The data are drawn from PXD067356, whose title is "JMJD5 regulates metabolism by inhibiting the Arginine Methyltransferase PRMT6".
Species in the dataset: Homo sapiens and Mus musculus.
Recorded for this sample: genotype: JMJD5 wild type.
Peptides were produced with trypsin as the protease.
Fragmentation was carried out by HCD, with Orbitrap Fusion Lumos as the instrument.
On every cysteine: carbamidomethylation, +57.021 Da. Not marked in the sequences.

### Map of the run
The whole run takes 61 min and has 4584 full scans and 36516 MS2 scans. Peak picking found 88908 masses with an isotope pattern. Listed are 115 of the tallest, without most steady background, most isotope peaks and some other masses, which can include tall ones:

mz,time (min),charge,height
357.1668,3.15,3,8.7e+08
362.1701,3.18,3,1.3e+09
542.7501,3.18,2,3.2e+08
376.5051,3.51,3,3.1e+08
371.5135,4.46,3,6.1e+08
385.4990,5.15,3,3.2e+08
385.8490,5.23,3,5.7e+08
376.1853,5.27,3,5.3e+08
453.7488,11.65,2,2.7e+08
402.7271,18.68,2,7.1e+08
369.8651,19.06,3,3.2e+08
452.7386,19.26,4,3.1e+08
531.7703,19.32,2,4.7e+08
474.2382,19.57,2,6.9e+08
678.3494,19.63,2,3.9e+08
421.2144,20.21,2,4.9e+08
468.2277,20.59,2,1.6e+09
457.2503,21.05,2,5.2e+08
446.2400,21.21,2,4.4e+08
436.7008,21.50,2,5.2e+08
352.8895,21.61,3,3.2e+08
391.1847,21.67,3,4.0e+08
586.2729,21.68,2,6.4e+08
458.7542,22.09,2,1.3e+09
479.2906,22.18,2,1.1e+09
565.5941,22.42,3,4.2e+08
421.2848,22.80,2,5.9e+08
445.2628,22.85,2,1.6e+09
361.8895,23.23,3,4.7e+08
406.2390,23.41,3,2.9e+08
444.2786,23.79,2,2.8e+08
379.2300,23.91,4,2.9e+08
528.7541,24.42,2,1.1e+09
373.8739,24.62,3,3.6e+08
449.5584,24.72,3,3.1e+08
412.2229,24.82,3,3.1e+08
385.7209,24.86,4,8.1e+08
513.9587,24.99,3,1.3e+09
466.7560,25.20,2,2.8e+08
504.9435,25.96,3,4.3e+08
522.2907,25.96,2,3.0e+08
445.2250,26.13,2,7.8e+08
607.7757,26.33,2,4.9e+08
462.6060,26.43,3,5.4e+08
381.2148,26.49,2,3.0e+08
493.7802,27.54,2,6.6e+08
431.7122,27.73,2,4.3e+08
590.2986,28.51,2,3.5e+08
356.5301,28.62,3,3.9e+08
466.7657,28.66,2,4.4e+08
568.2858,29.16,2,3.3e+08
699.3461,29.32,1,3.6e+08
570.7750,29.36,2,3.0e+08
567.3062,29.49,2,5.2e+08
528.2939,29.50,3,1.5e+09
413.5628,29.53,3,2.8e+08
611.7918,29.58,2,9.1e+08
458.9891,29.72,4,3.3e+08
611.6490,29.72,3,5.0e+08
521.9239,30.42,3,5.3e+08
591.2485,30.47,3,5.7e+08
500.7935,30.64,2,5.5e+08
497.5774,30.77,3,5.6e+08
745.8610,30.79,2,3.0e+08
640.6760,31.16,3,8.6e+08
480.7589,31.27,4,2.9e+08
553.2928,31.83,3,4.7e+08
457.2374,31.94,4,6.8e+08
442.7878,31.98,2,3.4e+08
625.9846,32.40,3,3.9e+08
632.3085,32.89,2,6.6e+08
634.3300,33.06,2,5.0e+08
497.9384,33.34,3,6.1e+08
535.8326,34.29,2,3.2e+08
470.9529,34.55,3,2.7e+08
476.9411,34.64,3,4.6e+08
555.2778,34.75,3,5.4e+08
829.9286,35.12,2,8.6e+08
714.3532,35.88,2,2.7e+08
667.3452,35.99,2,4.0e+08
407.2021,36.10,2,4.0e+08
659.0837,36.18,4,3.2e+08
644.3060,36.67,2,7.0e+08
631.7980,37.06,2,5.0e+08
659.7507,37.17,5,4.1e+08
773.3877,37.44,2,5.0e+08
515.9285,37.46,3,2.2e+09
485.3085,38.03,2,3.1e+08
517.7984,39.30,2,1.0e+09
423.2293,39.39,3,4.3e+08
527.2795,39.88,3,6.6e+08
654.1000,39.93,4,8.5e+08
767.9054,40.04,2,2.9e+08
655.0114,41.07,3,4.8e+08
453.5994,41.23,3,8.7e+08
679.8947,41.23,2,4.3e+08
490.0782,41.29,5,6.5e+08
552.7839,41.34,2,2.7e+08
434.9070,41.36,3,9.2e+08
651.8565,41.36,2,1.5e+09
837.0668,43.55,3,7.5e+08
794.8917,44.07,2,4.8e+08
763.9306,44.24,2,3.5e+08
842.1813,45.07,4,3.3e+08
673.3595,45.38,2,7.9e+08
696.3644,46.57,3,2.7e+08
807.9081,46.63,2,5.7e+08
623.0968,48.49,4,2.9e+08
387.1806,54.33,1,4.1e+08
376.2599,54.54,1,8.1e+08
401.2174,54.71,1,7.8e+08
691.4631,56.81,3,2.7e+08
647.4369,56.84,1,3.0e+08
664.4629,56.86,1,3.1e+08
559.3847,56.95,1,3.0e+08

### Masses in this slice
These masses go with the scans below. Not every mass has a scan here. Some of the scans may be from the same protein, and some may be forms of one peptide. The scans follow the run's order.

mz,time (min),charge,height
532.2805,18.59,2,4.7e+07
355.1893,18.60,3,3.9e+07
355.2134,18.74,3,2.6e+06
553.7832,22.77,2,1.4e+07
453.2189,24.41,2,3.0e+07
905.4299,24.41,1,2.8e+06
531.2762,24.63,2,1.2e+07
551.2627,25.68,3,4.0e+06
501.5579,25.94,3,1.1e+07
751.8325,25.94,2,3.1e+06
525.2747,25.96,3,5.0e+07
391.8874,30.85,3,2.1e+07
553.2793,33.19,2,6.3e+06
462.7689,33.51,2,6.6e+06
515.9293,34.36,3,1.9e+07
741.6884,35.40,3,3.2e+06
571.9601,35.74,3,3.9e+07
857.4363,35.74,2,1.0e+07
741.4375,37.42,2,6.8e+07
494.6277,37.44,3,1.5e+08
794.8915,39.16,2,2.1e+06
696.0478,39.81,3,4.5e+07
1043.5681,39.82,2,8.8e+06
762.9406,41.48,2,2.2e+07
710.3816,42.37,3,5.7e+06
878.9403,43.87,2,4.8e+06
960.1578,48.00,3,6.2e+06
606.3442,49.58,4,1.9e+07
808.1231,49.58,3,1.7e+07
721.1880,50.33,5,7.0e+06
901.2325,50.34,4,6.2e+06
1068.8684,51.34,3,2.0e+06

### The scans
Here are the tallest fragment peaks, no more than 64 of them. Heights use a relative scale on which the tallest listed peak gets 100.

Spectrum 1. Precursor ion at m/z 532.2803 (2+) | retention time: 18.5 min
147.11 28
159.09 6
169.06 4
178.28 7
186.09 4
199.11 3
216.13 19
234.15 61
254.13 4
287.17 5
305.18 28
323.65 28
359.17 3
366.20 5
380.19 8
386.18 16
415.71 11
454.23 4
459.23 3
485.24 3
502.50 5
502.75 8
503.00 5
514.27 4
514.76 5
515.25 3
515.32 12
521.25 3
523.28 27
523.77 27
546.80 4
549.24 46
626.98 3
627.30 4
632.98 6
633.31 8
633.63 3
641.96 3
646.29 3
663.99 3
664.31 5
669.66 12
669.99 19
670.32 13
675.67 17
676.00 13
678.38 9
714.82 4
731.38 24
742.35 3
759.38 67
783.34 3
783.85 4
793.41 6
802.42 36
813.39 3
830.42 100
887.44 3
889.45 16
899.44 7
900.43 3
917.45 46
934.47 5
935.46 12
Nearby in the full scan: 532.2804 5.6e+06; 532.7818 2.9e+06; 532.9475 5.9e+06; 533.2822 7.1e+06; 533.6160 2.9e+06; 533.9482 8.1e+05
Best match: NRDYPLASK, 99%
Peaks accounted for: y1 = 147.11; y2-H2O = 216.13; y2 = 234.15; b2-NH3 = 254.13; y3-H2O = 287.17; y3 = 305.18; b5^2+ = 323.65; b6^2+ = 380.19; b3 = 386.18; b7^2+ = 415.71; b8^2+ = 459.23; y5 = 515.32; a4 = 521.25; precursor-H2O^2+ = 523.28; precursor-NH3^2+ = 523.77; b4 = 549.24; b5 = 646.29; y6 = 678.38; a6 = 731.38; b6-NH3 = 742.35; b6 = 759.38; y7 = 793.41; a7 = 802.42; b7-NH3 = 813.39; b7 = 830.42; a8 = 889.45; b8-H2O = 899.44; b8-NH3 = 900.43; b8 = 917.45

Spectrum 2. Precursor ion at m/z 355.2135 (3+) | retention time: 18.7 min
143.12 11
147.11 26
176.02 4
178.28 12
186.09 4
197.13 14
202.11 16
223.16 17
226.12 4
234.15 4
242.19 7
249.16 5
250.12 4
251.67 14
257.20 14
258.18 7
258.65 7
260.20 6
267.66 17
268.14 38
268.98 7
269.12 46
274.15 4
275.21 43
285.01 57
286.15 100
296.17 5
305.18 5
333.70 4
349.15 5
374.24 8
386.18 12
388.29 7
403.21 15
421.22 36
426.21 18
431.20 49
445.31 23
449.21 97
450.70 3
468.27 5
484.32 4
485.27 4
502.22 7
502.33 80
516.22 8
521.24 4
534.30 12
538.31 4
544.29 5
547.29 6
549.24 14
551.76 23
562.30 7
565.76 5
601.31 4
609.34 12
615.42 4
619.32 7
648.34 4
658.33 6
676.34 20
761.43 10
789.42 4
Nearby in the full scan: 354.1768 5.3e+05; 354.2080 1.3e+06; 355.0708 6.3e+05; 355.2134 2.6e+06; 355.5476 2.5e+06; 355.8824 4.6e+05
Best match: ERYLGGIKK, 99%
Peaks accounted for: y1 = 147.11; y4^2+ = 223.16; internal-IK = 242.19; y5^2+ = 251.67; y2-H2O = 257.20; y2-NH3 = 258.18; b2-H2O = 268.14; b2-NH3 = 269.12; y2 = 275.21; b2 = 286.15; y3 = 388.29; a3 = 421.22; b3-H2O = 431.20; y4 = 445.31; b3 = 449.21; y5 = 502.33; a4 = 534.30; b4-H2O = 544.29; b4 = 562.30; b5-H2O = 601.31; y6 = 615.42; b5 = 619.32; a6 = 648.34; b6-H2O = 658.33; b6 = 676.34; a7 = 761.43; b7 = 789.42

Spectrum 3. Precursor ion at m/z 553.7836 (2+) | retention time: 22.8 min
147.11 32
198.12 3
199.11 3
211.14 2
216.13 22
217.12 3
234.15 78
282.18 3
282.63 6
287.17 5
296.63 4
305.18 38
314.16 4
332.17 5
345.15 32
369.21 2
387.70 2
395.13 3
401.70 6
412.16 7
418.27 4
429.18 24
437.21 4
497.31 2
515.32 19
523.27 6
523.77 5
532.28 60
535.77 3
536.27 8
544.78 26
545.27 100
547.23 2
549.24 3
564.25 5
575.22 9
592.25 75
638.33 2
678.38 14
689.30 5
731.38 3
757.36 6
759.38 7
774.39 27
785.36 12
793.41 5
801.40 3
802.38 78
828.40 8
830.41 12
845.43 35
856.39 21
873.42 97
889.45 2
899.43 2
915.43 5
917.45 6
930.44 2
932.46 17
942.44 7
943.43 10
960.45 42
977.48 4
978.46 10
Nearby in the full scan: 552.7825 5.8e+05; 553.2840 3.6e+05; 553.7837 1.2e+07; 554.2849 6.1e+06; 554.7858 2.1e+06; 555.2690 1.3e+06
Compared with scan 1, the neutral mass is about 43.01 Da heavier. The peaks in common include that scan's y1, y2, y3, y5, y6 and y7. Moved by the same mass, divided by the ion's charge: that scan's b3 to 429.18, b4 to 592.25, b5 to 689.30, b5^2+ to 345.15, b6 to 802.38.
Best match: (carb)-NRDYPLASK, 85% / something unlisted, 15%
Peaks accounted for: y1 = 147.11; internal-PL = 211.14; y2-H2O = 216.13; y2-NH3 = 217.12; y2 = 234.15; internal-PLA = 282.18; y3-H2O = 287.17; b4^2+ = 296.63; y3 = 305.18; b2 = 314.16; b5^2+ = 345.15; internal-PLAS = 369.21; b6^2+ = 401.70; b3-NH3 = 412.16; y4 = 418.27; b3 = 429.18; b7^2+ = 437.21; y5-H2O = 497.31; y5 = 515.32; precursor-H2O^2+ = 544.78; precursor-NH3^2+ = 545.27; a4 = 564.25; b4-NH3 = 575.22; b4 = 592.25; y6 = 678.38; b5 = 689.30; a6 = 774.39; b6-NH3 = 785.36; y7 = 793.41; b6 = 802.38; a7 = 845.43; b7-NH3 = 856.39; b7 = 873.42; a8 = 932.46; b8-H2O = 942.44; b8-NH3 = 943.43; b8 = 960.45

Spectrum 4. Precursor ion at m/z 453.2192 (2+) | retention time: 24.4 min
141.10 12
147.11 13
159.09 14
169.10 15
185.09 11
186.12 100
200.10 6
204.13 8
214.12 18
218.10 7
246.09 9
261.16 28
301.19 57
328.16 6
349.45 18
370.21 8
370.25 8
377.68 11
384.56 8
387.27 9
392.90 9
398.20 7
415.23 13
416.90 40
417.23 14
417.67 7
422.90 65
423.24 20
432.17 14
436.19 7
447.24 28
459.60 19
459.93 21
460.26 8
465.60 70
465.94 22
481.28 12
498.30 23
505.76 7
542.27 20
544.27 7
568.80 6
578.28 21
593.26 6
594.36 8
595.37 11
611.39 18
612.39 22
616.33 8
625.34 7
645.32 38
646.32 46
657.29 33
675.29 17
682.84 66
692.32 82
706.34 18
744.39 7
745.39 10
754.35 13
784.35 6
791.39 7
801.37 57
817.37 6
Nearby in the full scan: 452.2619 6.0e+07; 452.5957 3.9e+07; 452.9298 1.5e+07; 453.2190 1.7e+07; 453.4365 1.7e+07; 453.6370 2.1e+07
Best match: NVNMWNK, 99%
Peaks accounted for: y1 = 147.11; imm W = 159.09; a2 = 186.12; b2 = 214.12; y2 = 261.16; b3 = 328.16; internal-NMW = 432.17; y3 = 447.24; y4 = 578.28; y5-NH3 = 675.29; y5 = 692.32; y6 = 791.39
Probably co-isolated: KLQQLVTENPGK/3 at m/z 452.26, with y2 = 204.13; y3 = 301.19; b3 = 370.25; y4 = 415.23; b4 = 498.30; y5 = 544.27; b5 = 611.39; y6 = 645.32; y7 = 744.39

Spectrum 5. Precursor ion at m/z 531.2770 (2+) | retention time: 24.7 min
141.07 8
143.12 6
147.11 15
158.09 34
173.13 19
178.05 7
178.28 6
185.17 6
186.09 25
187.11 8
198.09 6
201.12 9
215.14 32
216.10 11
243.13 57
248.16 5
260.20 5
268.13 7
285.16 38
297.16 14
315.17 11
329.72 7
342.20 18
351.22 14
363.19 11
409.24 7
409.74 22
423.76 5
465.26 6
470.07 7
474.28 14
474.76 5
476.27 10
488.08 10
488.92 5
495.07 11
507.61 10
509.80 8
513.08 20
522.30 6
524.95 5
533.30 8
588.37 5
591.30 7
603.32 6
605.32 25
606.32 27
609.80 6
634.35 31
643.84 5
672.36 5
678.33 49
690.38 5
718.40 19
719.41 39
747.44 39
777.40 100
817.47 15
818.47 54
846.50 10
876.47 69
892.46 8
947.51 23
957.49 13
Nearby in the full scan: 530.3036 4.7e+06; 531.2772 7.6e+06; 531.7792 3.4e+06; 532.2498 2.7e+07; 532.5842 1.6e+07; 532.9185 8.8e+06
Best match: NAVVSDLSEK, 99%
Peaks accounted for: y1 = 147.11; a2 = 158.09; b2 = 186.09; b3-NH3 = 268.13; b3 = 285.16; y3 = 363.19; y4 = 476.27; y5 = 591.30; y6 = 678.33; y7 = 777.40; y8 = 876.47

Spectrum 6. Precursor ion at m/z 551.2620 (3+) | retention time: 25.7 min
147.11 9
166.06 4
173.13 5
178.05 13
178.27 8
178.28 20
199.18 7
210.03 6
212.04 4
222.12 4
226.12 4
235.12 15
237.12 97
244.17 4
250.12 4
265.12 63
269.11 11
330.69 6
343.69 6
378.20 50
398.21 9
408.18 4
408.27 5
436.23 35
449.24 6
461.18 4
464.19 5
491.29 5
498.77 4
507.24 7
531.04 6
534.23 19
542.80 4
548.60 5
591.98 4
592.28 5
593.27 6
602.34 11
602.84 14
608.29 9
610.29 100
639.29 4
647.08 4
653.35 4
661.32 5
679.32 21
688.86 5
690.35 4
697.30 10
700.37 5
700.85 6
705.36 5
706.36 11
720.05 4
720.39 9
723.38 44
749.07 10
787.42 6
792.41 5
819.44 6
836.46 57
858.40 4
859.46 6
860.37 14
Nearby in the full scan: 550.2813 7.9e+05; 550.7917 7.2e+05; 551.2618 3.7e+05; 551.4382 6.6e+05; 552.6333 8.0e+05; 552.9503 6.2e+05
Best match: FHPNSNYLATGSTDK, 90%
Peaks accounted for: y1 = 147.11; y5 = 507.24; b11-NH3^2+ = 593.27; y6 = 608.29; y7-H2O = 661.32; y7 = 679.32; b6 = 697.30; y8 = 792.41; b7 = 860.37

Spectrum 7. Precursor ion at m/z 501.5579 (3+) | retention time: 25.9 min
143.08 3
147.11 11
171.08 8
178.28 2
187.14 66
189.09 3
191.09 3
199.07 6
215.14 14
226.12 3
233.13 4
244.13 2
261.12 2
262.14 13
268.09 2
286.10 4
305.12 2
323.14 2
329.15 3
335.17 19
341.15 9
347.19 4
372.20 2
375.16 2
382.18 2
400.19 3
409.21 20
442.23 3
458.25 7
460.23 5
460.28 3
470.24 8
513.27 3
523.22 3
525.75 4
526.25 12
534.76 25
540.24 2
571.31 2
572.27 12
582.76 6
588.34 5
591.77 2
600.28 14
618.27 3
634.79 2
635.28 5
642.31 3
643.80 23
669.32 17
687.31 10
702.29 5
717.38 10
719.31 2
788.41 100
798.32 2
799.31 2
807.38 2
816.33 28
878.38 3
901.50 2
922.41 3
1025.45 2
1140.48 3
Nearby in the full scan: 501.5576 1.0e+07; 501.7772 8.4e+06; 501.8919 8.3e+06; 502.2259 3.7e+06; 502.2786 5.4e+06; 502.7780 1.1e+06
Best match: ESSMERNPYFDK, 99%
Peaks accounted for: y1 = 147.11; a2 = 189.09; b2-H2O = 199.07; internal-PY-CO = 233.13; y2-H2O = 244.13; internal-PY = 261.12; y2 = 262.14; b3-H2O = 286.10; y5^2+ = 335.17; internal-ERN-H2O = 382.18; internal-ERN = 400.19; y3 = 409.21; y7^2+ = 470.24; internal-PYFD = 523.22; y8-H2O^2+ = 525.75; y8-NH3^2+ = 526.25; y8^2+ = 534.76; y4 = 572.27; y9-NH3^2+ = 591.77; y9^2+ = 600.28; y10-H2O^2+ = 634.79; y10-NH3^2+ = 635.28; y10^2+ = 643.80; y5 = 669.32; y11^2+ = 687.31; b6-H2O = 702.29; b7-H2O = 816.33
Probably co-isolated: TIAEQLAEK/2 at m/z 501.78, with b2 = 215.14; y3 = 347.19; y4 = 460.28; y5 = 588.34; y6 = 717.38; y7 = 788.41; y8 = 901.50

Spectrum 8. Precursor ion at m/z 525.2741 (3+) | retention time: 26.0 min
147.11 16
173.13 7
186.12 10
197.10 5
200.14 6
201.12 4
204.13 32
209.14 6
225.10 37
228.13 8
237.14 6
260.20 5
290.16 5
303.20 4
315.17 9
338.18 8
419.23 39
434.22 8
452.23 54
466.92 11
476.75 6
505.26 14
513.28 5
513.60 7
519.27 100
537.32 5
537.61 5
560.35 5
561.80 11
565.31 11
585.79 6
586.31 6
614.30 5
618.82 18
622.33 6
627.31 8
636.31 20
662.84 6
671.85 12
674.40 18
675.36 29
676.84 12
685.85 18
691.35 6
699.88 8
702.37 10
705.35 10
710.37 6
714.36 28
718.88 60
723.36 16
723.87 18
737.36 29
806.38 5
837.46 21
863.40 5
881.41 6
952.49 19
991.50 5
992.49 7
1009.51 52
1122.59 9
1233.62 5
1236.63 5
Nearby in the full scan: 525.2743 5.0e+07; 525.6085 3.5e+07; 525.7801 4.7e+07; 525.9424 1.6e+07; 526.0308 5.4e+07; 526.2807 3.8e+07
Best match: HSLNIGDYNRTVGK, 99%
Peaks accounted for: y1 = 147.11; internal-SL-CO = 173.13; y2-H2O = 186.12; a2 = 197.10; internal-LN-CO = 200.14; internal-SL = 201.12; y2 = 204.13; b2 = 225.10; internal-LN = 228.13; y3 = 303.20; internal-SLN = 315.17; b3 = 338.18; y7^2+ = 419.23; b4-H2O = 434.22; b4 = 452.23; y8^2+ = 476.75; y9^2+ = 505.26; precursor-H2O^3+ = 519.27; a5 = 537.32; y5 = 560.35; y10^2+ = 561.80; b5 = 565.31; b10^2+ = 585.79; y11^2+ = 618.82; b11-H2O^2+ = 627.31; b11^2+ = 636.31; y6 = 674.40; y12^2+ = 675.36; b12-H2O^2+ = 676.84; b12^2+ = 685.85; b13-H2O^2+ = 705.35; y13-NH3^2+ = 710.37; b13^2+ = 714.36; y13^2+ = 718.88; b7 = 737.36; y7 = 837.46; y8 = 952.49; y9-H2O = 991.50; y9-NH3 = 992.49; y9 = 1009.51; y10 = 1122.59; y11 = 1236.63

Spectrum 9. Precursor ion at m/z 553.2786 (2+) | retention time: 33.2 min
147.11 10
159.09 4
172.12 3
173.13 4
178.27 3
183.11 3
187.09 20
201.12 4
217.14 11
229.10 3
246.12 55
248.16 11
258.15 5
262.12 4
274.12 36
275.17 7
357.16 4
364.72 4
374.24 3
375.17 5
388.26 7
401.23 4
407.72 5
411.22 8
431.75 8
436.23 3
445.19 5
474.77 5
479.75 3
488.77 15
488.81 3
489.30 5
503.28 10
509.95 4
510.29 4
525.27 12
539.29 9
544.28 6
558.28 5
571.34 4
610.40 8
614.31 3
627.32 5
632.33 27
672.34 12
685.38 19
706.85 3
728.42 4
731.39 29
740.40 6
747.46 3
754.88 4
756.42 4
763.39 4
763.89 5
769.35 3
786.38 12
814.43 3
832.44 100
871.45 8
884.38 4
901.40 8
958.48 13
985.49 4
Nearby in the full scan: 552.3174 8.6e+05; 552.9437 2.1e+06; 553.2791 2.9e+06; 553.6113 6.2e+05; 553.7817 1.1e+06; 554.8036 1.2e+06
Best match: SWTVEDLQK, 99%
Peaks accounted for: y1 = 147.11; imm W = 159.09; internal-TV-CO = 173.13; internal-TV-H2O = 183.11; internal-TV = 201.12; a2 = 246.12; y2-NH3 = 258.15; b2 = 274.12; y2 = 275.17; b3-H2O = 357.16; b3 = 375.17; y3 = 388.26; y7-H2O^2+ = 407.72; internal-TVED = 445.19; y4 = 503.28; precursor-H2O^2+ = 544.28; y5-H2O = 614.31; y5 = 632.33; y6 = 731.39; y7-H2O = 814.43; y7 = 832.44
Probably co-isolated: MLRLGNADNFNYTK/3 at m/z 552.94, with y2 = 248.16; b3 = 401.23; y3 = 411.22; y4 = 525.27; b5 = 571.34; y5 = 672.34; b6 = 685.38; b7 = 756.42; y6 = 786.38; b8 = 871.45; y7 = 901.40; b9 = 985.49

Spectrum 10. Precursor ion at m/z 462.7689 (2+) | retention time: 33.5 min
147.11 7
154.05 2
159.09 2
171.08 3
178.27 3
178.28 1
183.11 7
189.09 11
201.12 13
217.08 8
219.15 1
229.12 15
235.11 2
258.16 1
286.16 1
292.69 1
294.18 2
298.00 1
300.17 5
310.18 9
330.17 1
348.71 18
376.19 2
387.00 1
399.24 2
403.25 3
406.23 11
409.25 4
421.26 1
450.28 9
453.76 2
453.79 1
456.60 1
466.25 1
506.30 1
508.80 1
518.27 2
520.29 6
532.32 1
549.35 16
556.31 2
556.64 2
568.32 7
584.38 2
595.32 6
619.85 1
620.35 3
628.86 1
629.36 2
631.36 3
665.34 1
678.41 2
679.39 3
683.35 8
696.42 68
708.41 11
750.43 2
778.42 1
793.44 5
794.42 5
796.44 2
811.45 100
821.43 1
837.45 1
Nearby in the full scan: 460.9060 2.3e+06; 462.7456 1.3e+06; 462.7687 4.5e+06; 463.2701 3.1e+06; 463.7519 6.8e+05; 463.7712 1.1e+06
Best match: IDFVRFK, 99%
Peaks accounted for: y1 = 147.11; a2 = 201.12; b2 = 229.12; y2 = 294.18; y5^2+ = 348.71; b3 = 376.19; internal-FVR = 403.25; y6^2+ = 406.23; y3 = 450.28; precursor-H2O^2+ = 453.76; internal-DFVR = 518.27; y4-NH3 = 532.32; y4 = 549.35; b5 = 631.36; y5-NH3 = 679.39; y5 = 696.42; a6 = 750.43; b6 = 778.42; y6-H2O = 793.44; y6-NH3 = 794.42; y6 = 811.45

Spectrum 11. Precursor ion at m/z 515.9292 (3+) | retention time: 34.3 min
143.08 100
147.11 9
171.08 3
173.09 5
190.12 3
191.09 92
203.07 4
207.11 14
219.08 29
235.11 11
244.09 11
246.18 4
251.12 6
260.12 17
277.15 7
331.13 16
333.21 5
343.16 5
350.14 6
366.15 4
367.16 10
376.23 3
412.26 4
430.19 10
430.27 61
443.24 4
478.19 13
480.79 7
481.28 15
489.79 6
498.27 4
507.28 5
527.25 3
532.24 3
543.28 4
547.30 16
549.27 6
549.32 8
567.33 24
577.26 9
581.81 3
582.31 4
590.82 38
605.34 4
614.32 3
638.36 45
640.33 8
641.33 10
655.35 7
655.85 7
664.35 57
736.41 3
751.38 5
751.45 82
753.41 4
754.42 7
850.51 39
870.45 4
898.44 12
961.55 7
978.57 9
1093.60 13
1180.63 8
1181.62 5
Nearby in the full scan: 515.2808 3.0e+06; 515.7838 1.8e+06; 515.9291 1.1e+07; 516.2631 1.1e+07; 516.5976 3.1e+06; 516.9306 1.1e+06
Best match: SMFSDQVLAHPSVK, 99%
Peaks accounted for: y1 = 147.11; a2 = 191.09; internal-SD = 203.07; internal-FS-CO = 207.11; b2 = 219.08; internal-FS = 235.11; internal-DQ = 244.09; y2 = 246.18; internal-SDQ = 331.13; y3 = 333.21; internal-DQV = 343.16; internal-FSD = 350.14; b3 = 366.15; y7^2+ = 376.23; y4-H2O = 412.26; internal-SDQV = 430.19; y4 = 430.27; y12^3+ = 443.24; internal-FSDQ = 478.19; y9-H2O^2+ = 480.79; y9-NH3^2+ = 481.28; y9^2+ = 489.79; y10^2+ = 547.30; y5-H2O = 549.32; y5 = 567.33; y11-H2O^2+ = 581.81; y11-NH3^2+ = 582.31; y11^2+ = 590.82; y6 = 638.36; y12-H2O^2+ = 655.35; y12-NH3^2+ = 655.85; y12^2+ = 664.35; y7 = 751.45; y8 = 850.51; y9-NH3 = 961.55; y9 = 978.57; y10 = 1093.60; y11 = 1180.63

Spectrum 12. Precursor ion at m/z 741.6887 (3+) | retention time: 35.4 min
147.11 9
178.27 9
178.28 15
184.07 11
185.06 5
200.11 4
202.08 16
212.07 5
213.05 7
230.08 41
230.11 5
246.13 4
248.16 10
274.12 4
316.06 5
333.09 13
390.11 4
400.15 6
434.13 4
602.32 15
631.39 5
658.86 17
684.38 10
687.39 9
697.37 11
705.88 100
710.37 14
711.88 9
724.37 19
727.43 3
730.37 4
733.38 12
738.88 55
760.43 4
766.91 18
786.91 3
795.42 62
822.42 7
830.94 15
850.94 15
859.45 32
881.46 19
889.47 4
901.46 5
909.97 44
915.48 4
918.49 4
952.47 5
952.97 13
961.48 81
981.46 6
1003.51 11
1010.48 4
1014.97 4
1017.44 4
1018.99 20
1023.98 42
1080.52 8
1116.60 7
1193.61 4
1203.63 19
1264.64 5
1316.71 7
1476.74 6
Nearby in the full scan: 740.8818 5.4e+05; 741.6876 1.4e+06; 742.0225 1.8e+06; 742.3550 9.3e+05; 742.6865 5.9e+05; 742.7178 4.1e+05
Best match: unknown

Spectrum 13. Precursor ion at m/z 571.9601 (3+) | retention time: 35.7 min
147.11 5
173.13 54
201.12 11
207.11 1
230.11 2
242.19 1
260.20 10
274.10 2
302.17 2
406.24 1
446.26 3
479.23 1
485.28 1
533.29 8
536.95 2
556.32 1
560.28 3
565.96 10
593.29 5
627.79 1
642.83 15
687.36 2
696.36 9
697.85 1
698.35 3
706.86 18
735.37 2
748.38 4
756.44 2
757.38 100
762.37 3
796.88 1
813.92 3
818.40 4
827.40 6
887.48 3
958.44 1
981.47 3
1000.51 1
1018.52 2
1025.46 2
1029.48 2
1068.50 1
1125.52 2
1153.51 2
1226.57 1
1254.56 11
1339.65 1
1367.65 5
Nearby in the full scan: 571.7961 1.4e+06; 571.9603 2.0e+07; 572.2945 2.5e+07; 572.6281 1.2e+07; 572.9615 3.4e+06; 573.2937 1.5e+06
Best match: SLTQVRAMMYSGELK, 99%
Peaks accounted for: y1 = 147.11; a2 = 173.13; b2 = 201.12; internal-TQ = 230.11; y2-H2O = 242.19; y2 = 260.20; internal-SGE = 274.10; b3 = 302.17; y4 = 446.26; internal-TQVR = 485.28; y5 = 533.29; precursor-H2O^3+ = 565.96; y10^2+ = 593.29; y11^2+ = 642.83; y6 = 696.36; y12-H2O^2+ = 697.85; y12-NH3^2+ = 698.35; y12^2+ = 706.86; y13-H2O^2+ = 748.38; b7 = 756.44; y13^2+ = 757.38; y14^2+ = 813.92; y7 = 827.40; b8 = 887.48; y8 = 958.44; b9-H2O = 1000.51; b9 = 1018.52; y9 = 1029.48

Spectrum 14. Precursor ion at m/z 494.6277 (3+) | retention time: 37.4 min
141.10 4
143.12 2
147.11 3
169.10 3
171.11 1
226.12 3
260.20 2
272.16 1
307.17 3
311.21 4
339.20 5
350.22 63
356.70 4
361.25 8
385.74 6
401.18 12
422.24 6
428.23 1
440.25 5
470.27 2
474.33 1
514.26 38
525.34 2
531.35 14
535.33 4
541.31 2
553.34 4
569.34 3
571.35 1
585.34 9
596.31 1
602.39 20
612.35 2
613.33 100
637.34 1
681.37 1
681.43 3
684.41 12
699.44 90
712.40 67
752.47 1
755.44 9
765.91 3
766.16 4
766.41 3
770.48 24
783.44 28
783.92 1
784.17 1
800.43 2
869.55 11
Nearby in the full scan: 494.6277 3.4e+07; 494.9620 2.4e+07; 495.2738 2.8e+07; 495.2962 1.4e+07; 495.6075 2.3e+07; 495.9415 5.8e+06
Best match: REDLVVAPAGITLK, 99%
Peaks accounted for: internal-AP-CO = 141.10; internal-VA-CO = 143.12; y1 = 147.11; internal-AP = 169.10; internal-VA = 171.11; internal-PAG = 226.12; y2 = 260.20; internal-GIT = 272.16; b5^2+ = 307.17; internal-VAPA = 339.20; y7^2+ = 350.22; b6^2+ = 356.70; y3 = 361.25; y8^2+ = 385.74; b3 = 401.18; internal-PAGIT = 440.25; y4 = 474.33; b4 = 514.26; y5 = 531.35; internal-PAGITL = 553.34; a5 = 585.34; b5-NH3 = 596.31; y6 = 602.39; b5 = 613.33; y7-H2O = 681.43; a6 = 684.41; y7 = 699.44; b6 = 712.40; y8-H2O = 752.47; a7 = 755.44; b7-NH3 = 766.41; y8 = 770.48; b7 = 783.44; y9 = 869.55

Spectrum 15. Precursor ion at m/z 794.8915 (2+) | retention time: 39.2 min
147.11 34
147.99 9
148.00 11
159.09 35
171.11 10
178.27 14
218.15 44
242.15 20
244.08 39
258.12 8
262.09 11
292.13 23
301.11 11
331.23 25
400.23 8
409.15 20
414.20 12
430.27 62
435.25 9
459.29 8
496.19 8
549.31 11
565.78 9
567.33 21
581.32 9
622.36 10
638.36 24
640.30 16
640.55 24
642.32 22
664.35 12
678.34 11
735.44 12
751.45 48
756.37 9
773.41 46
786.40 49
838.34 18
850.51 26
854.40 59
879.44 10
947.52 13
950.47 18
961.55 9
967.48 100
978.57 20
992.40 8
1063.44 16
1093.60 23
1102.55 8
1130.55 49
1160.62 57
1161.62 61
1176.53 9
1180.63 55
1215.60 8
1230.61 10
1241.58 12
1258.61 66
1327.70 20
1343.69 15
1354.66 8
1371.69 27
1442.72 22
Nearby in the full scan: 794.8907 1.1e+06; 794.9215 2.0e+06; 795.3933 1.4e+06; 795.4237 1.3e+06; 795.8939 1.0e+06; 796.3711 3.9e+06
Against scan 11, the neutral mass is about 43.00 Da heavier. The peaks in common include that scan's y5, y6, y7, y8, y9, y10, y11 and y12^2+. Shifted by that mass: scan 11's b2 to 262.09, b3 to 409.15.
Best match: (carb)-SMFSDQVLAHPSVK, 90%
Peaks accounted for: y1 = 147.11; b2-H2O = 244.08; b2 = 262.09; b3 = 409.15; y4 = 430.27; b4 = 496.19; y5-H2O = 549.31; y5 = 567.33; y6 = 638.36; y12^2+ = 664.35; y7 = 751.45; b7 = 838.34; y8 = 850.51; y9-NH3 = 961.55; y9 = 978.57; y10 = 1093.60; y11 = 1180.63; y12 = 1327.70

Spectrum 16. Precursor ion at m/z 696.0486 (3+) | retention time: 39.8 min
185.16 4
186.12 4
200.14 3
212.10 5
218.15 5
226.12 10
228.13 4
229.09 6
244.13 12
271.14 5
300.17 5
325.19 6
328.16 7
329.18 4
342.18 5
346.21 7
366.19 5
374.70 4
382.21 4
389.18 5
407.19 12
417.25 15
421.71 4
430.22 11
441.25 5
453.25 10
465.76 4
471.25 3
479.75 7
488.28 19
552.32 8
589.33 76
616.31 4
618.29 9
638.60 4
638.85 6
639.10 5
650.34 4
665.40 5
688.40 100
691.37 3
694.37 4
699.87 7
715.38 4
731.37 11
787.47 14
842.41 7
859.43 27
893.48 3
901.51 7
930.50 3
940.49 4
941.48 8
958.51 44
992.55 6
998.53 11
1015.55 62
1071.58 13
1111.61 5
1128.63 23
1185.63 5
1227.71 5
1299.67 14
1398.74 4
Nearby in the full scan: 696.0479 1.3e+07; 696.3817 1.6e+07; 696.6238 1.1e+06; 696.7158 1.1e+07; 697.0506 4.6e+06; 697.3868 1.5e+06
Best match: DKYPNLQVIGGNVVTAAQAK, 99%
Peaks accounted for: y2-H2O = 200.14; internal-PN = 212.10; y2 = 218.15; b2-H2O = 226.12; internal-NL = 228.13; internal-GGN = 229.09; b2 = 244.13; internal-GNV = 271.14; internal-PNL = 325.19; internal-GGNV = 328.16; y3-NH3 = 329.18; internal-IGGN = 342.18; y3 = 346.21; b6^2+ = 366.19; b3-H2O = 389.18; b3 = 407.19; y4 = 417.25; b7-NH3^2+ = 421.71; b7^2+ = 430.22; internal-PNLQ = 453.25; y5-NH3 = 471.25; b8^2+ = 479.75; y5 = 488.28; internal-PNLQV = 552.32; y6 = 589.33; b5 = 618.29; b12^2+ = 650.34; internal-PNLQVI = 665.40; y7 = 688.40; b13^2+ = 699.87; b6 = 731.37; y8 = 787.47; b7-NH3 = 842.41; b7 = 859.43; y9 = 901.51; a8 = 930.50; b8-H2O = 940.49; b8 = 958.51; y11-NH3 = 998.53; y11 = 1015.55; b9 = 1071.58; y12-NH3 = 1111.61; y12 = 1128.63; b11 = 1185.63; y13 = 1227.71; b12 = 1299.67; b13 = 1398.74

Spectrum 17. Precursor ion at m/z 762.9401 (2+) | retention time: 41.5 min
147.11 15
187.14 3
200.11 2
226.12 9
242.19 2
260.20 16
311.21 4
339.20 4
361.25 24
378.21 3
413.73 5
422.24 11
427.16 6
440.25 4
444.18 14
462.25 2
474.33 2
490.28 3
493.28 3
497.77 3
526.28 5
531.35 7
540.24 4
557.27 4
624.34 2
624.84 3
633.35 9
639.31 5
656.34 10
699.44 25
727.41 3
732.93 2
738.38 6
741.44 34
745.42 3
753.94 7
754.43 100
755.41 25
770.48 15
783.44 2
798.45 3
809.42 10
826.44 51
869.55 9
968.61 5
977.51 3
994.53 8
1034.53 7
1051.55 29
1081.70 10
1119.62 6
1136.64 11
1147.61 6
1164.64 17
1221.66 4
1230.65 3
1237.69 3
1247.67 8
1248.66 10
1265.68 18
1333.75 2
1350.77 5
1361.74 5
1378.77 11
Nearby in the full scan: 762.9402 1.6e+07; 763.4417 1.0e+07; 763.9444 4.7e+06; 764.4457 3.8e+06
Relative to scan 14, this peptide measures about 43.00 Da heavier. The peaks in common include that scan's y1, y2, y3, y4, y5, y7, y8 and y9. Shifted by that mass: scan 14's b3 to 444.18, b4 to 557.27, b5 to 656.34, b6 to 755.41, b7 to 826.44.
Best match: (carb)-REDLVVAPAGITLK, 85% / something unlisted, 15%
Peaks accounted for: y1 = 147.11; b1 = 200.11; internal-PAG = 226.12; y2-H2O = 242.19; y2 = 260.20; internal-VAPA = 339.20; y3 = 361.25; b7^2+ = 413.73; b3-NH3 = 427.16; internal-PAGIT = 440.25; b3 = 444.18; b8^2+ = 462.25; y4 = 474.33; b9^2+ = 497.77; b10^2+ = 526.28; y5 = 531.35; b4-NH3 = 540.24; b4 = 557.27; b12-H2O^2+ = 624.34; b12-NH3^2+ = 624.84; b12^2+ = 633.35; b5-NH3 = 639.31; b5 = 656.34; y7 = 699.44; a6 = 727.41; b6-NH3 = 738.38; precursor-H2O^2+ = 753.94; precursor-NH3^2+ = 754.43; b6 = 755.41; y8 = 770.48; a7 = 798.45; b7-NH3 = 809.42; b7 = 826.44; y9 = 869.55; y10 = 968.61; b9-NH3 = 977.51; b9 = 994.53; b10-NH3 = 1034.53; b10 = 1051.55; y11 = 1081.70; a11 = 1136.64; b11-NH3 = 1147.61; b11 = 1164.64; a12 = 1237.69; b12-H2O = 1247.67; b12-NH3 = 1248.66; b12 = 1265.68; a13 = 1350.77; b13-NH3 = 1361.74; b13 = 1378.77

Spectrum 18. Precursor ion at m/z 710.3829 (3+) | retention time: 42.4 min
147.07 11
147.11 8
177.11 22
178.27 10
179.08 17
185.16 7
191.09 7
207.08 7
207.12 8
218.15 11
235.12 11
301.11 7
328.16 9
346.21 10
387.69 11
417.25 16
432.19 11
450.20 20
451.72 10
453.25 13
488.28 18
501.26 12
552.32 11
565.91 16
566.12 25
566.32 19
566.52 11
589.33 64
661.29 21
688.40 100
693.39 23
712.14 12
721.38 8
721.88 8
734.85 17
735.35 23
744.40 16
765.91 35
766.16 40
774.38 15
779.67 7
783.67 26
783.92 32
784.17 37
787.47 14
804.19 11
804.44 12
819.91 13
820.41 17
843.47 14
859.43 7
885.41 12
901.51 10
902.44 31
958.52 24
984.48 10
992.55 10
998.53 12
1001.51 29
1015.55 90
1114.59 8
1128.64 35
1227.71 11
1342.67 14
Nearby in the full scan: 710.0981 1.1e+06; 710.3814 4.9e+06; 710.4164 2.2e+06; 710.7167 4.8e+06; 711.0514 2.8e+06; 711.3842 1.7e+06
Against scan 16, this peptide measures about 43.00 Da heavier. Shared peaks include scan 16's y5, y6, y7, y8, y9, y11, y12 and y13. Shifted by that mass, divided by the ion's charge: that scan's b3 to 450.20, b5 to 661.29, b6 to 774.38, b6^2+ to 387.69, b7 to 902.44.
Best match: (carb)-DKYPNLQVIGGNVVTAAQAK, 70% / something unlisted, 30%
Peaks accounted for: y1 = 147.11; y2 = 218.15; internal-GGNV = 328.16; y3 = 346.21; b6^2+ = 387.69; y4 = 417.25; b3-H2O = 432.19; b3 = 450.20; b7^2+ = 451.72; internal-PNLQ = 453.25; y5 = 488.28; b8^2+ = 501.26; internal-PNLQV = 552.32; y6 = 589.33; b5 = 661.29; y7 = 688.40; b13^2+ = 721.38; b13^2+ M+1 = 721.88; b6 = 774.38; y8 = 787.47; b7-NH3 = 885.41; y9 = 901.51; b7 = 902.44; b8-NH3 = 984.48; y11-NH3 = 998.53; b8 = 1001.51; y11 = 1015.55; b9 = 1114.59; y12 = 1128.64; y13 = 1227.71; b12 = 1342.67

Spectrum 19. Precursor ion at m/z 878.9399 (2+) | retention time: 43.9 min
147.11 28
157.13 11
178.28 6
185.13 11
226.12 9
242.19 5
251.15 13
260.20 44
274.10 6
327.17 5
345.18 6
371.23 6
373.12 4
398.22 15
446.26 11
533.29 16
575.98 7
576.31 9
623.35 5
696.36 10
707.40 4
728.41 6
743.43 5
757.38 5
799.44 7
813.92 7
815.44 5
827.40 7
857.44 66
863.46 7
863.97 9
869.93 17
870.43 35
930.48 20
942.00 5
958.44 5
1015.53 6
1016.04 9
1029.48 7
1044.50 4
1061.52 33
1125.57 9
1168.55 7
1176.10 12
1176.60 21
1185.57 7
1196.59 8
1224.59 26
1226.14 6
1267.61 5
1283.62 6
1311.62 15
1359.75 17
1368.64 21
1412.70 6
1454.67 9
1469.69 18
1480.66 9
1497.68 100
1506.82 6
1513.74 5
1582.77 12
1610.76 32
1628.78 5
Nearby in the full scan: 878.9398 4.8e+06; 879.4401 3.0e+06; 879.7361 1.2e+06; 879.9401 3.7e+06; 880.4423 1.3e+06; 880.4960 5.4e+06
Against scan 13, this peptide measures about 43.01 Da heavier. Recurring here: scan 13's y4, y5, y6, y7, y8, y9, y13^2+ and y14^2+. Moved by the same mass: scan 13's b3 to 345.18, b7 to 799.44, b8 to 930.48, b9 to 1061.52.
Best match: (carb)-SLTQVRAMMYSGELK, 90%
Peaks accounted for: y1 = 147.11; b2-H2O = 226.12; y2-H2O = 242.19; y2 = 260.20; internal-SGE = 274.10; b3-H2O = 327.17; b3 = 345.18; y3-H2O = 371.23; y4 = 446.26; y5 = 533.29; y6 = 696.36; b6 = 728.41; y13^2+ = 757.38; b7 = 799.44; y14^2+ = 813.92; y7 = 827.40; precursor-H2O^2+ = 869.93; precursor-NH3^2+ = 870.43; b8 = 930.48; y8 = 958.44; y9 = 1029.48; b9-NH3 = 1044.50; b9 = 1061.52; y10-NH3 = 1168.55; y10 = 1185.57; a10 = 1196.59; b10 = 1224.59; y11-NH3 = 1267.61; a11 = 1283.62; b11 = 1311.62; b12 = 1368.64; y12 = 1412.70; a13 = 1469.69; b13-NH3 = 1480.66; b13 = 1497.68; y13 = 1513.74; a14 = 1582.77; b14 = 1610.76

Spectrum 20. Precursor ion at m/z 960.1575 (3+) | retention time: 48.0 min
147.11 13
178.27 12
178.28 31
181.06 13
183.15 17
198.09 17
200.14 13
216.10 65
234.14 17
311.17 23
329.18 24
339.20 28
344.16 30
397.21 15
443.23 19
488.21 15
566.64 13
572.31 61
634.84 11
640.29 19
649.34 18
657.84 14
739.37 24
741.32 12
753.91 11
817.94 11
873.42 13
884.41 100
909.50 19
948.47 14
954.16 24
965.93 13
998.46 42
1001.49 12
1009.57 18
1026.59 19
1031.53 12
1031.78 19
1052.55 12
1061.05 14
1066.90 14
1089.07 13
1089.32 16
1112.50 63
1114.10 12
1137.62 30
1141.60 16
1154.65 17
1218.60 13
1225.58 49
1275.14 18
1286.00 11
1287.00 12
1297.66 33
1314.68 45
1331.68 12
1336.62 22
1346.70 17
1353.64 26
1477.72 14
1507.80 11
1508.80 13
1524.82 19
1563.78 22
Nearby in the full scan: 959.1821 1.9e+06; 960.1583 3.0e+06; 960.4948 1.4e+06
Best match: QSILSVRLEQCPLQLNNPFNEYSK isolated at M+1, 99%
Peaks accounted for: y1 = 147.11; b2-H2O = 198.09; b2 = 216.10; y2 = 234.14; b3-H2O = 311.17; b3 = 329.18; internal-PLQ = 339.20; y3 = 397.21; internal-PFNE = 488.21; y5 = 640.29; b11-NH3^2+ = 649.34; b11^2+ = 657.84; b13-H2O^2+ = 753.91; b14-H2O^2+ = 817.94; y7 = 884.41; precursor-NH3^3+ = 954.16; y8 = 998.46; b9-NH3 = 1009.57; b9 = 1026.59; y9 = 1112.50; b10-NH3 = 1137.62; b10 = 1154.65; y20^2+ = 1218.60; y10 = 1225.58; y21^2+ = 1275.14; b11-NH3 = 1297.66; b11 = 1314.68; y22^2+ = 1331.68; y11-NH3 = 1336.62; y11 = 1353.64; b13-NH3 = 1507.80; b13-NH3 M+1 = 1508.80; b13 = 1524.82; y13 = 1563.78

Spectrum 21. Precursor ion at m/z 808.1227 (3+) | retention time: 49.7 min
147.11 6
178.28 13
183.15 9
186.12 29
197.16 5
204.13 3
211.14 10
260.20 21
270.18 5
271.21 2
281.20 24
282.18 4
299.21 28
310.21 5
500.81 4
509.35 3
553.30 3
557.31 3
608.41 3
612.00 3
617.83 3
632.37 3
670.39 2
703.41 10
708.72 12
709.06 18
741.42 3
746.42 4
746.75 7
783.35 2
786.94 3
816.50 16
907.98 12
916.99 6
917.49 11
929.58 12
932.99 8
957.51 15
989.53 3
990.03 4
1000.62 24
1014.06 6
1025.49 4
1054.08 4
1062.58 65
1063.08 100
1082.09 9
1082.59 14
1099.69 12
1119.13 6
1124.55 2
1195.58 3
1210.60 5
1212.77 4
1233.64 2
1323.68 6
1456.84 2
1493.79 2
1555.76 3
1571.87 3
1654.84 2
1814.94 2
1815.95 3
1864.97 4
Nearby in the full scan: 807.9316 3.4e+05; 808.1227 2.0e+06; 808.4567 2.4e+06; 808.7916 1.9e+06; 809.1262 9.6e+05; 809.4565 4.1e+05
Best match: GKLPIVNEDDELVAIIARTDLK, 99%
Peaks accounted for: y1 = 147.11; internal-LP-CO = 183.15; b2 = 186.12; internal-LP = 211.14; y2 = 260.20; a3 = 271.21; b3-H2O = 281.20; b3-NH3 = 282.18; b3 = 299.21; internal-PIV = 310.21; y9^2+ = 500.81; b5 = 509.35; internal-PIVNE = 553.30; b6 = 608.41; y5 = 632.37; y6 = 703.41; y19^3+ = 708.72; y19^3+ M+1 = 709.06; y20^3+ = 746.42; y20^3+ M+1 = 746.75; y7 = 816.50; y16^2+ = 907.98; y8 = 929.58; y17^2+ = 957.51; y9 = 1000.62; y18^2+ = 1014.06; y19-NH3^2+ = 1054.08; y19^2+ = 1062.58; y19^2+ M+1 = 1063.08; b20^2+ = 1082.09; b20^2+ M+1 = 1082.59; y10 = 1099.69; y20^2+ = 1119.13; b11 = 1210.60; y11 = 1212.77; b12 = 1323.68; y13 = 1456.84; b14 = 1493.79; y14 = 1571.87; y16 = 1814.94; y16 M+1 = 1815.95

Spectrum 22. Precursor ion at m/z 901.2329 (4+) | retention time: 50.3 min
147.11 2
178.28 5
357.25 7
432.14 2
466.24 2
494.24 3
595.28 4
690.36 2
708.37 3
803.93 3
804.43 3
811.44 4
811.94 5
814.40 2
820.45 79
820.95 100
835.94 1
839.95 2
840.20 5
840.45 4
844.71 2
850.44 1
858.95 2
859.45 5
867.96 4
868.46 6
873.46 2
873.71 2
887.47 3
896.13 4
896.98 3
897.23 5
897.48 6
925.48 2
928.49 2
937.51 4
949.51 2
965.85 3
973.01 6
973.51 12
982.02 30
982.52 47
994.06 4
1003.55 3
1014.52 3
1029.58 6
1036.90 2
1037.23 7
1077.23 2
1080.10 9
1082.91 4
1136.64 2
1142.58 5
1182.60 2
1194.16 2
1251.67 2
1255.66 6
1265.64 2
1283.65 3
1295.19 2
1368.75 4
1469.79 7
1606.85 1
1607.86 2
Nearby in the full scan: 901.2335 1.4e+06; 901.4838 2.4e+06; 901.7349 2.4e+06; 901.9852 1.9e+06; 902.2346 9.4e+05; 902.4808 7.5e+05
Best match: IDQHTLLQSIVNRTDLDPRVLSNSGWGQTPIK, 90%
Peaks accounted for: y1 = 147.11; y3 = 357.25; a4 = 466.24; b4 = 494.24; b5 = 595.28; b6-H2O = 690.36; b6 = 708.37; b7-NH3 = 804.43; y7-H2O = 811.44; y15-NH3^2+ = 811.94; y15^2+ = 820.45; y15^2+ M+1 = 820.95; b15-H2O^2+ = 858.95; b15-NH3^2+ = 859.45; b15^2+ = 867.96; y8-H2O = 868.46; precursor-NH3^4+ = 896.98; precursor-NH3^4+ M+1 = 897.23; precursor-NH3^4+ M+2 = 897.48; b8 = 949.51; b17-H2O^2+ = 973.01; y9 = 973.51; b17^2+ = 982.02; b17^2+ M+1 = 982.52; y28^3+ = 1036.90

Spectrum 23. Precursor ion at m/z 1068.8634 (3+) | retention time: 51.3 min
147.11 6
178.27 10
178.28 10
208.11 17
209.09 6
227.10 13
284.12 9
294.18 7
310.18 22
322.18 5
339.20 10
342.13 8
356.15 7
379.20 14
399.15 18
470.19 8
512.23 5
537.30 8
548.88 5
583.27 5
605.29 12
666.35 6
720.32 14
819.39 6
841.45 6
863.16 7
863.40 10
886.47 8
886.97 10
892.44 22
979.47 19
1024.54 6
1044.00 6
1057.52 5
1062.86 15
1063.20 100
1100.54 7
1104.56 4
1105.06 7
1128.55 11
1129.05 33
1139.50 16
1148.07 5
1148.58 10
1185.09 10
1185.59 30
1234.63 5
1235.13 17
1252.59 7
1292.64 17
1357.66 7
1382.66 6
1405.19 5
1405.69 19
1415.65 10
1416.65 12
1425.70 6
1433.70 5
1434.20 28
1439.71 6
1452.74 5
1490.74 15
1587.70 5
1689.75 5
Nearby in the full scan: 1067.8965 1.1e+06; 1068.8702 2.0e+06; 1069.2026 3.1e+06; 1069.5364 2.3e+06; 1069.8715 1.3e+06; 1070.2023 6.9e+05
Best match: QPIGPEDVLGLQRITGDYLCSPEENIYK, 99%
Peaks accounted for: y1 = 147.11; b2-H2O = 208.11; b2-NH3 = 209.09; internal-PE = 227.10; internal-GPE = 284.12; y2 = 310.18; b3-NH3 = 322.18; b3 = 339.20; internal-PED = 342.13; internal-PEE = 356.15; b4-NH3 = 379.20; internal-GPED = 399.15; internal-PEEN = 470.19; y4 = 537.30; internal-PEENI = 583.27; b6-NH3 = 605.29; y5 = 666.35; b7-NH3 = 720.32; b8-NH3 = 819.39; b17-H2O^2+ = 886.47; b17-H2O^2+ M+1 = 886.97; y7 = 892.44; y8 = 979.47; b19-H2O^2+ = 1024.54; precursor-H2O^3+ = 1062.86; precursor-NH3^3+ = 1063.20; b20-H2O^2+ = 1104.56; b20-NH3^2+ = 1105.06; y19^2+ = 1128.55; y9 = 1139.50; b21-H2O^2+ = 1148.07; b21-NH3^2+ = 1148.58; y20^2+ = 1185.09; y21^2+ = 1234.63; y10 = 1252.59; b25-H2O^2+ = 1382.66; y24^2+ = 1405.19; y11 = 1415.65; y11 M+1 = 1416.65; y25^2+ = 1433.70; b26-NH3^2+ = 1439.71; y13 = 1587.70

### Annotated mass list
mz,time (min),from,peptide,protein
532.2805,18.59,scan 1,NRDYPLASK,IMPDH2 (or a close relative)
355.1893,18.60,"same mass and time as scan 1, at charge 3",NRDYPLASK,IMPDH2 (or a close relative)
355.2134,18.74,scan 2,ERYLGGIKK,DDX23
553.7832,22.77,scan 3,(carb)-NRDYPLASK,IMPDH2 (or a close relative)
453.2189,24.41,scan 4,NVNMWNK,TNRC6A
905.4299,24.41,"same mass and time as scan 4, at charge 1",NVNMWNK,TNRC6A
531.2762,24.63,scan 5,NAVVSDLSEK,TNRC6A
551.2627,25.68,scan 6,FHPNSNYLATGSTDK,TAF5L
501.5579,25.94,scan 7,ESSMERNPYFDK,TNRC6A
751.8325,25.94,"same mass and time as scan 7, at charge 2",ESSMERNPYFDK,TNRC6A
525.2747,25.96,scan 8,HSLNIGDYNRTVGK,TNRC6A
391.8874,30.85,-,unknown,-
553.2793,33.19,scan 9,SWTVEDLQK,STK4
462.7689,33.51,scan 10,IDFVRFK,UNC119
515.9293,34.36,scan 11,SMFSDQVLAHPSVK,TFIP11
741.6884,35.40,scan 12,unknown,-
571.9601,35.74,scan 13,SLTQVRAMMYSGELK,IMPDH2
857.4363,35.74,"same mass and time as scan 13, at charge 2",SLTQVRAMMYSGELK,IMPDH2
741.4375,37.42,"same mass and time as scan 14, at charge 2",REDLVVAPAGITLK,IMPDH2
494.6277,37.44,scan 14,REDLVVAPAGITLK,IMPDH2
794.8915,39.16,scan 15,(carb)-SMFSDQVLAHPSVK,TFIP11
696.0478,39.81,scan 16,DKYPNLQVIGGNVVTAAQAK,IMPDH2
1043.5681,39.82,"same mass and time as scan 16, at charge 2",DKYPNLQVIGGNVVTAAQAK,IMPDH2
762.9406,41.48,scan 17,(carb)-REDLVVAPAGITLK,IMPDH2
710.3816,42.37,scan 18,(carb)-DKYPNLQVIGGNVVTAAQAK (uncertain),"IMPDH2, if the peptide is right"
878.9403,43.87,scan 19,(carb)-SLTQVRAMMYSGELK,IMPDH2
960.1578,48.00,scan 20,QSILSVRLEQCPLQLNNPFNEYSK isolated at M+1,MAPKAP1
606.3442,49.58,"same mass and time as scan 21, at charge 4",GKLPIVNEDDELVAIIARTDLK,IMPDH2
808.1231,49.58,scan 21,GKLPIVNEDDELVAIIARTDLK,IMPDH2
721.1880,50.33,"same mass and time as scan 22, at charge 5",IDQHTLLQSIVNRTDLDPRVLSNSGWGQTPIK,TNRC6A
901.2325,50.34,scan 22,IDQHTLLQSIVNRTDLDPRVLSNSGWGQTPIK,TNRC6A
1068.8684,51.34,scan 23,QPIGPEDVLGLQRITGDYLCSPEENIYK,UNC119

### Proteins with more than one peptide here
- Scans 1, 3, 13, 14, 16, 17, 19 and 21: 5 peptides of Inosine-5'-monophosphate dehydrogenase 2 (IMPDH2, P12268). These scans cover residues 182-195, 207-228, 230-238, 292-311 and 475-489 of its 514 residues. 1 of the peptides could also come from a close relative. Scan 18 may belong here too.
- Scans 4, 5, 7, 8 and 22: 5 peptides of Trinucleotide repeat-containing gene 6A protein (TNRC6A, Q8NDV7). These scans cover residues 227-236, 698-729, 1018-1024, 1244-1257 and 1268-1279 of its 1962 residues.
- Scans 10 and 23: 2 peptides of Protein unc-119 homolog A (UNC119, Q13432). These scans cover residues 58-92 of its 240 residues.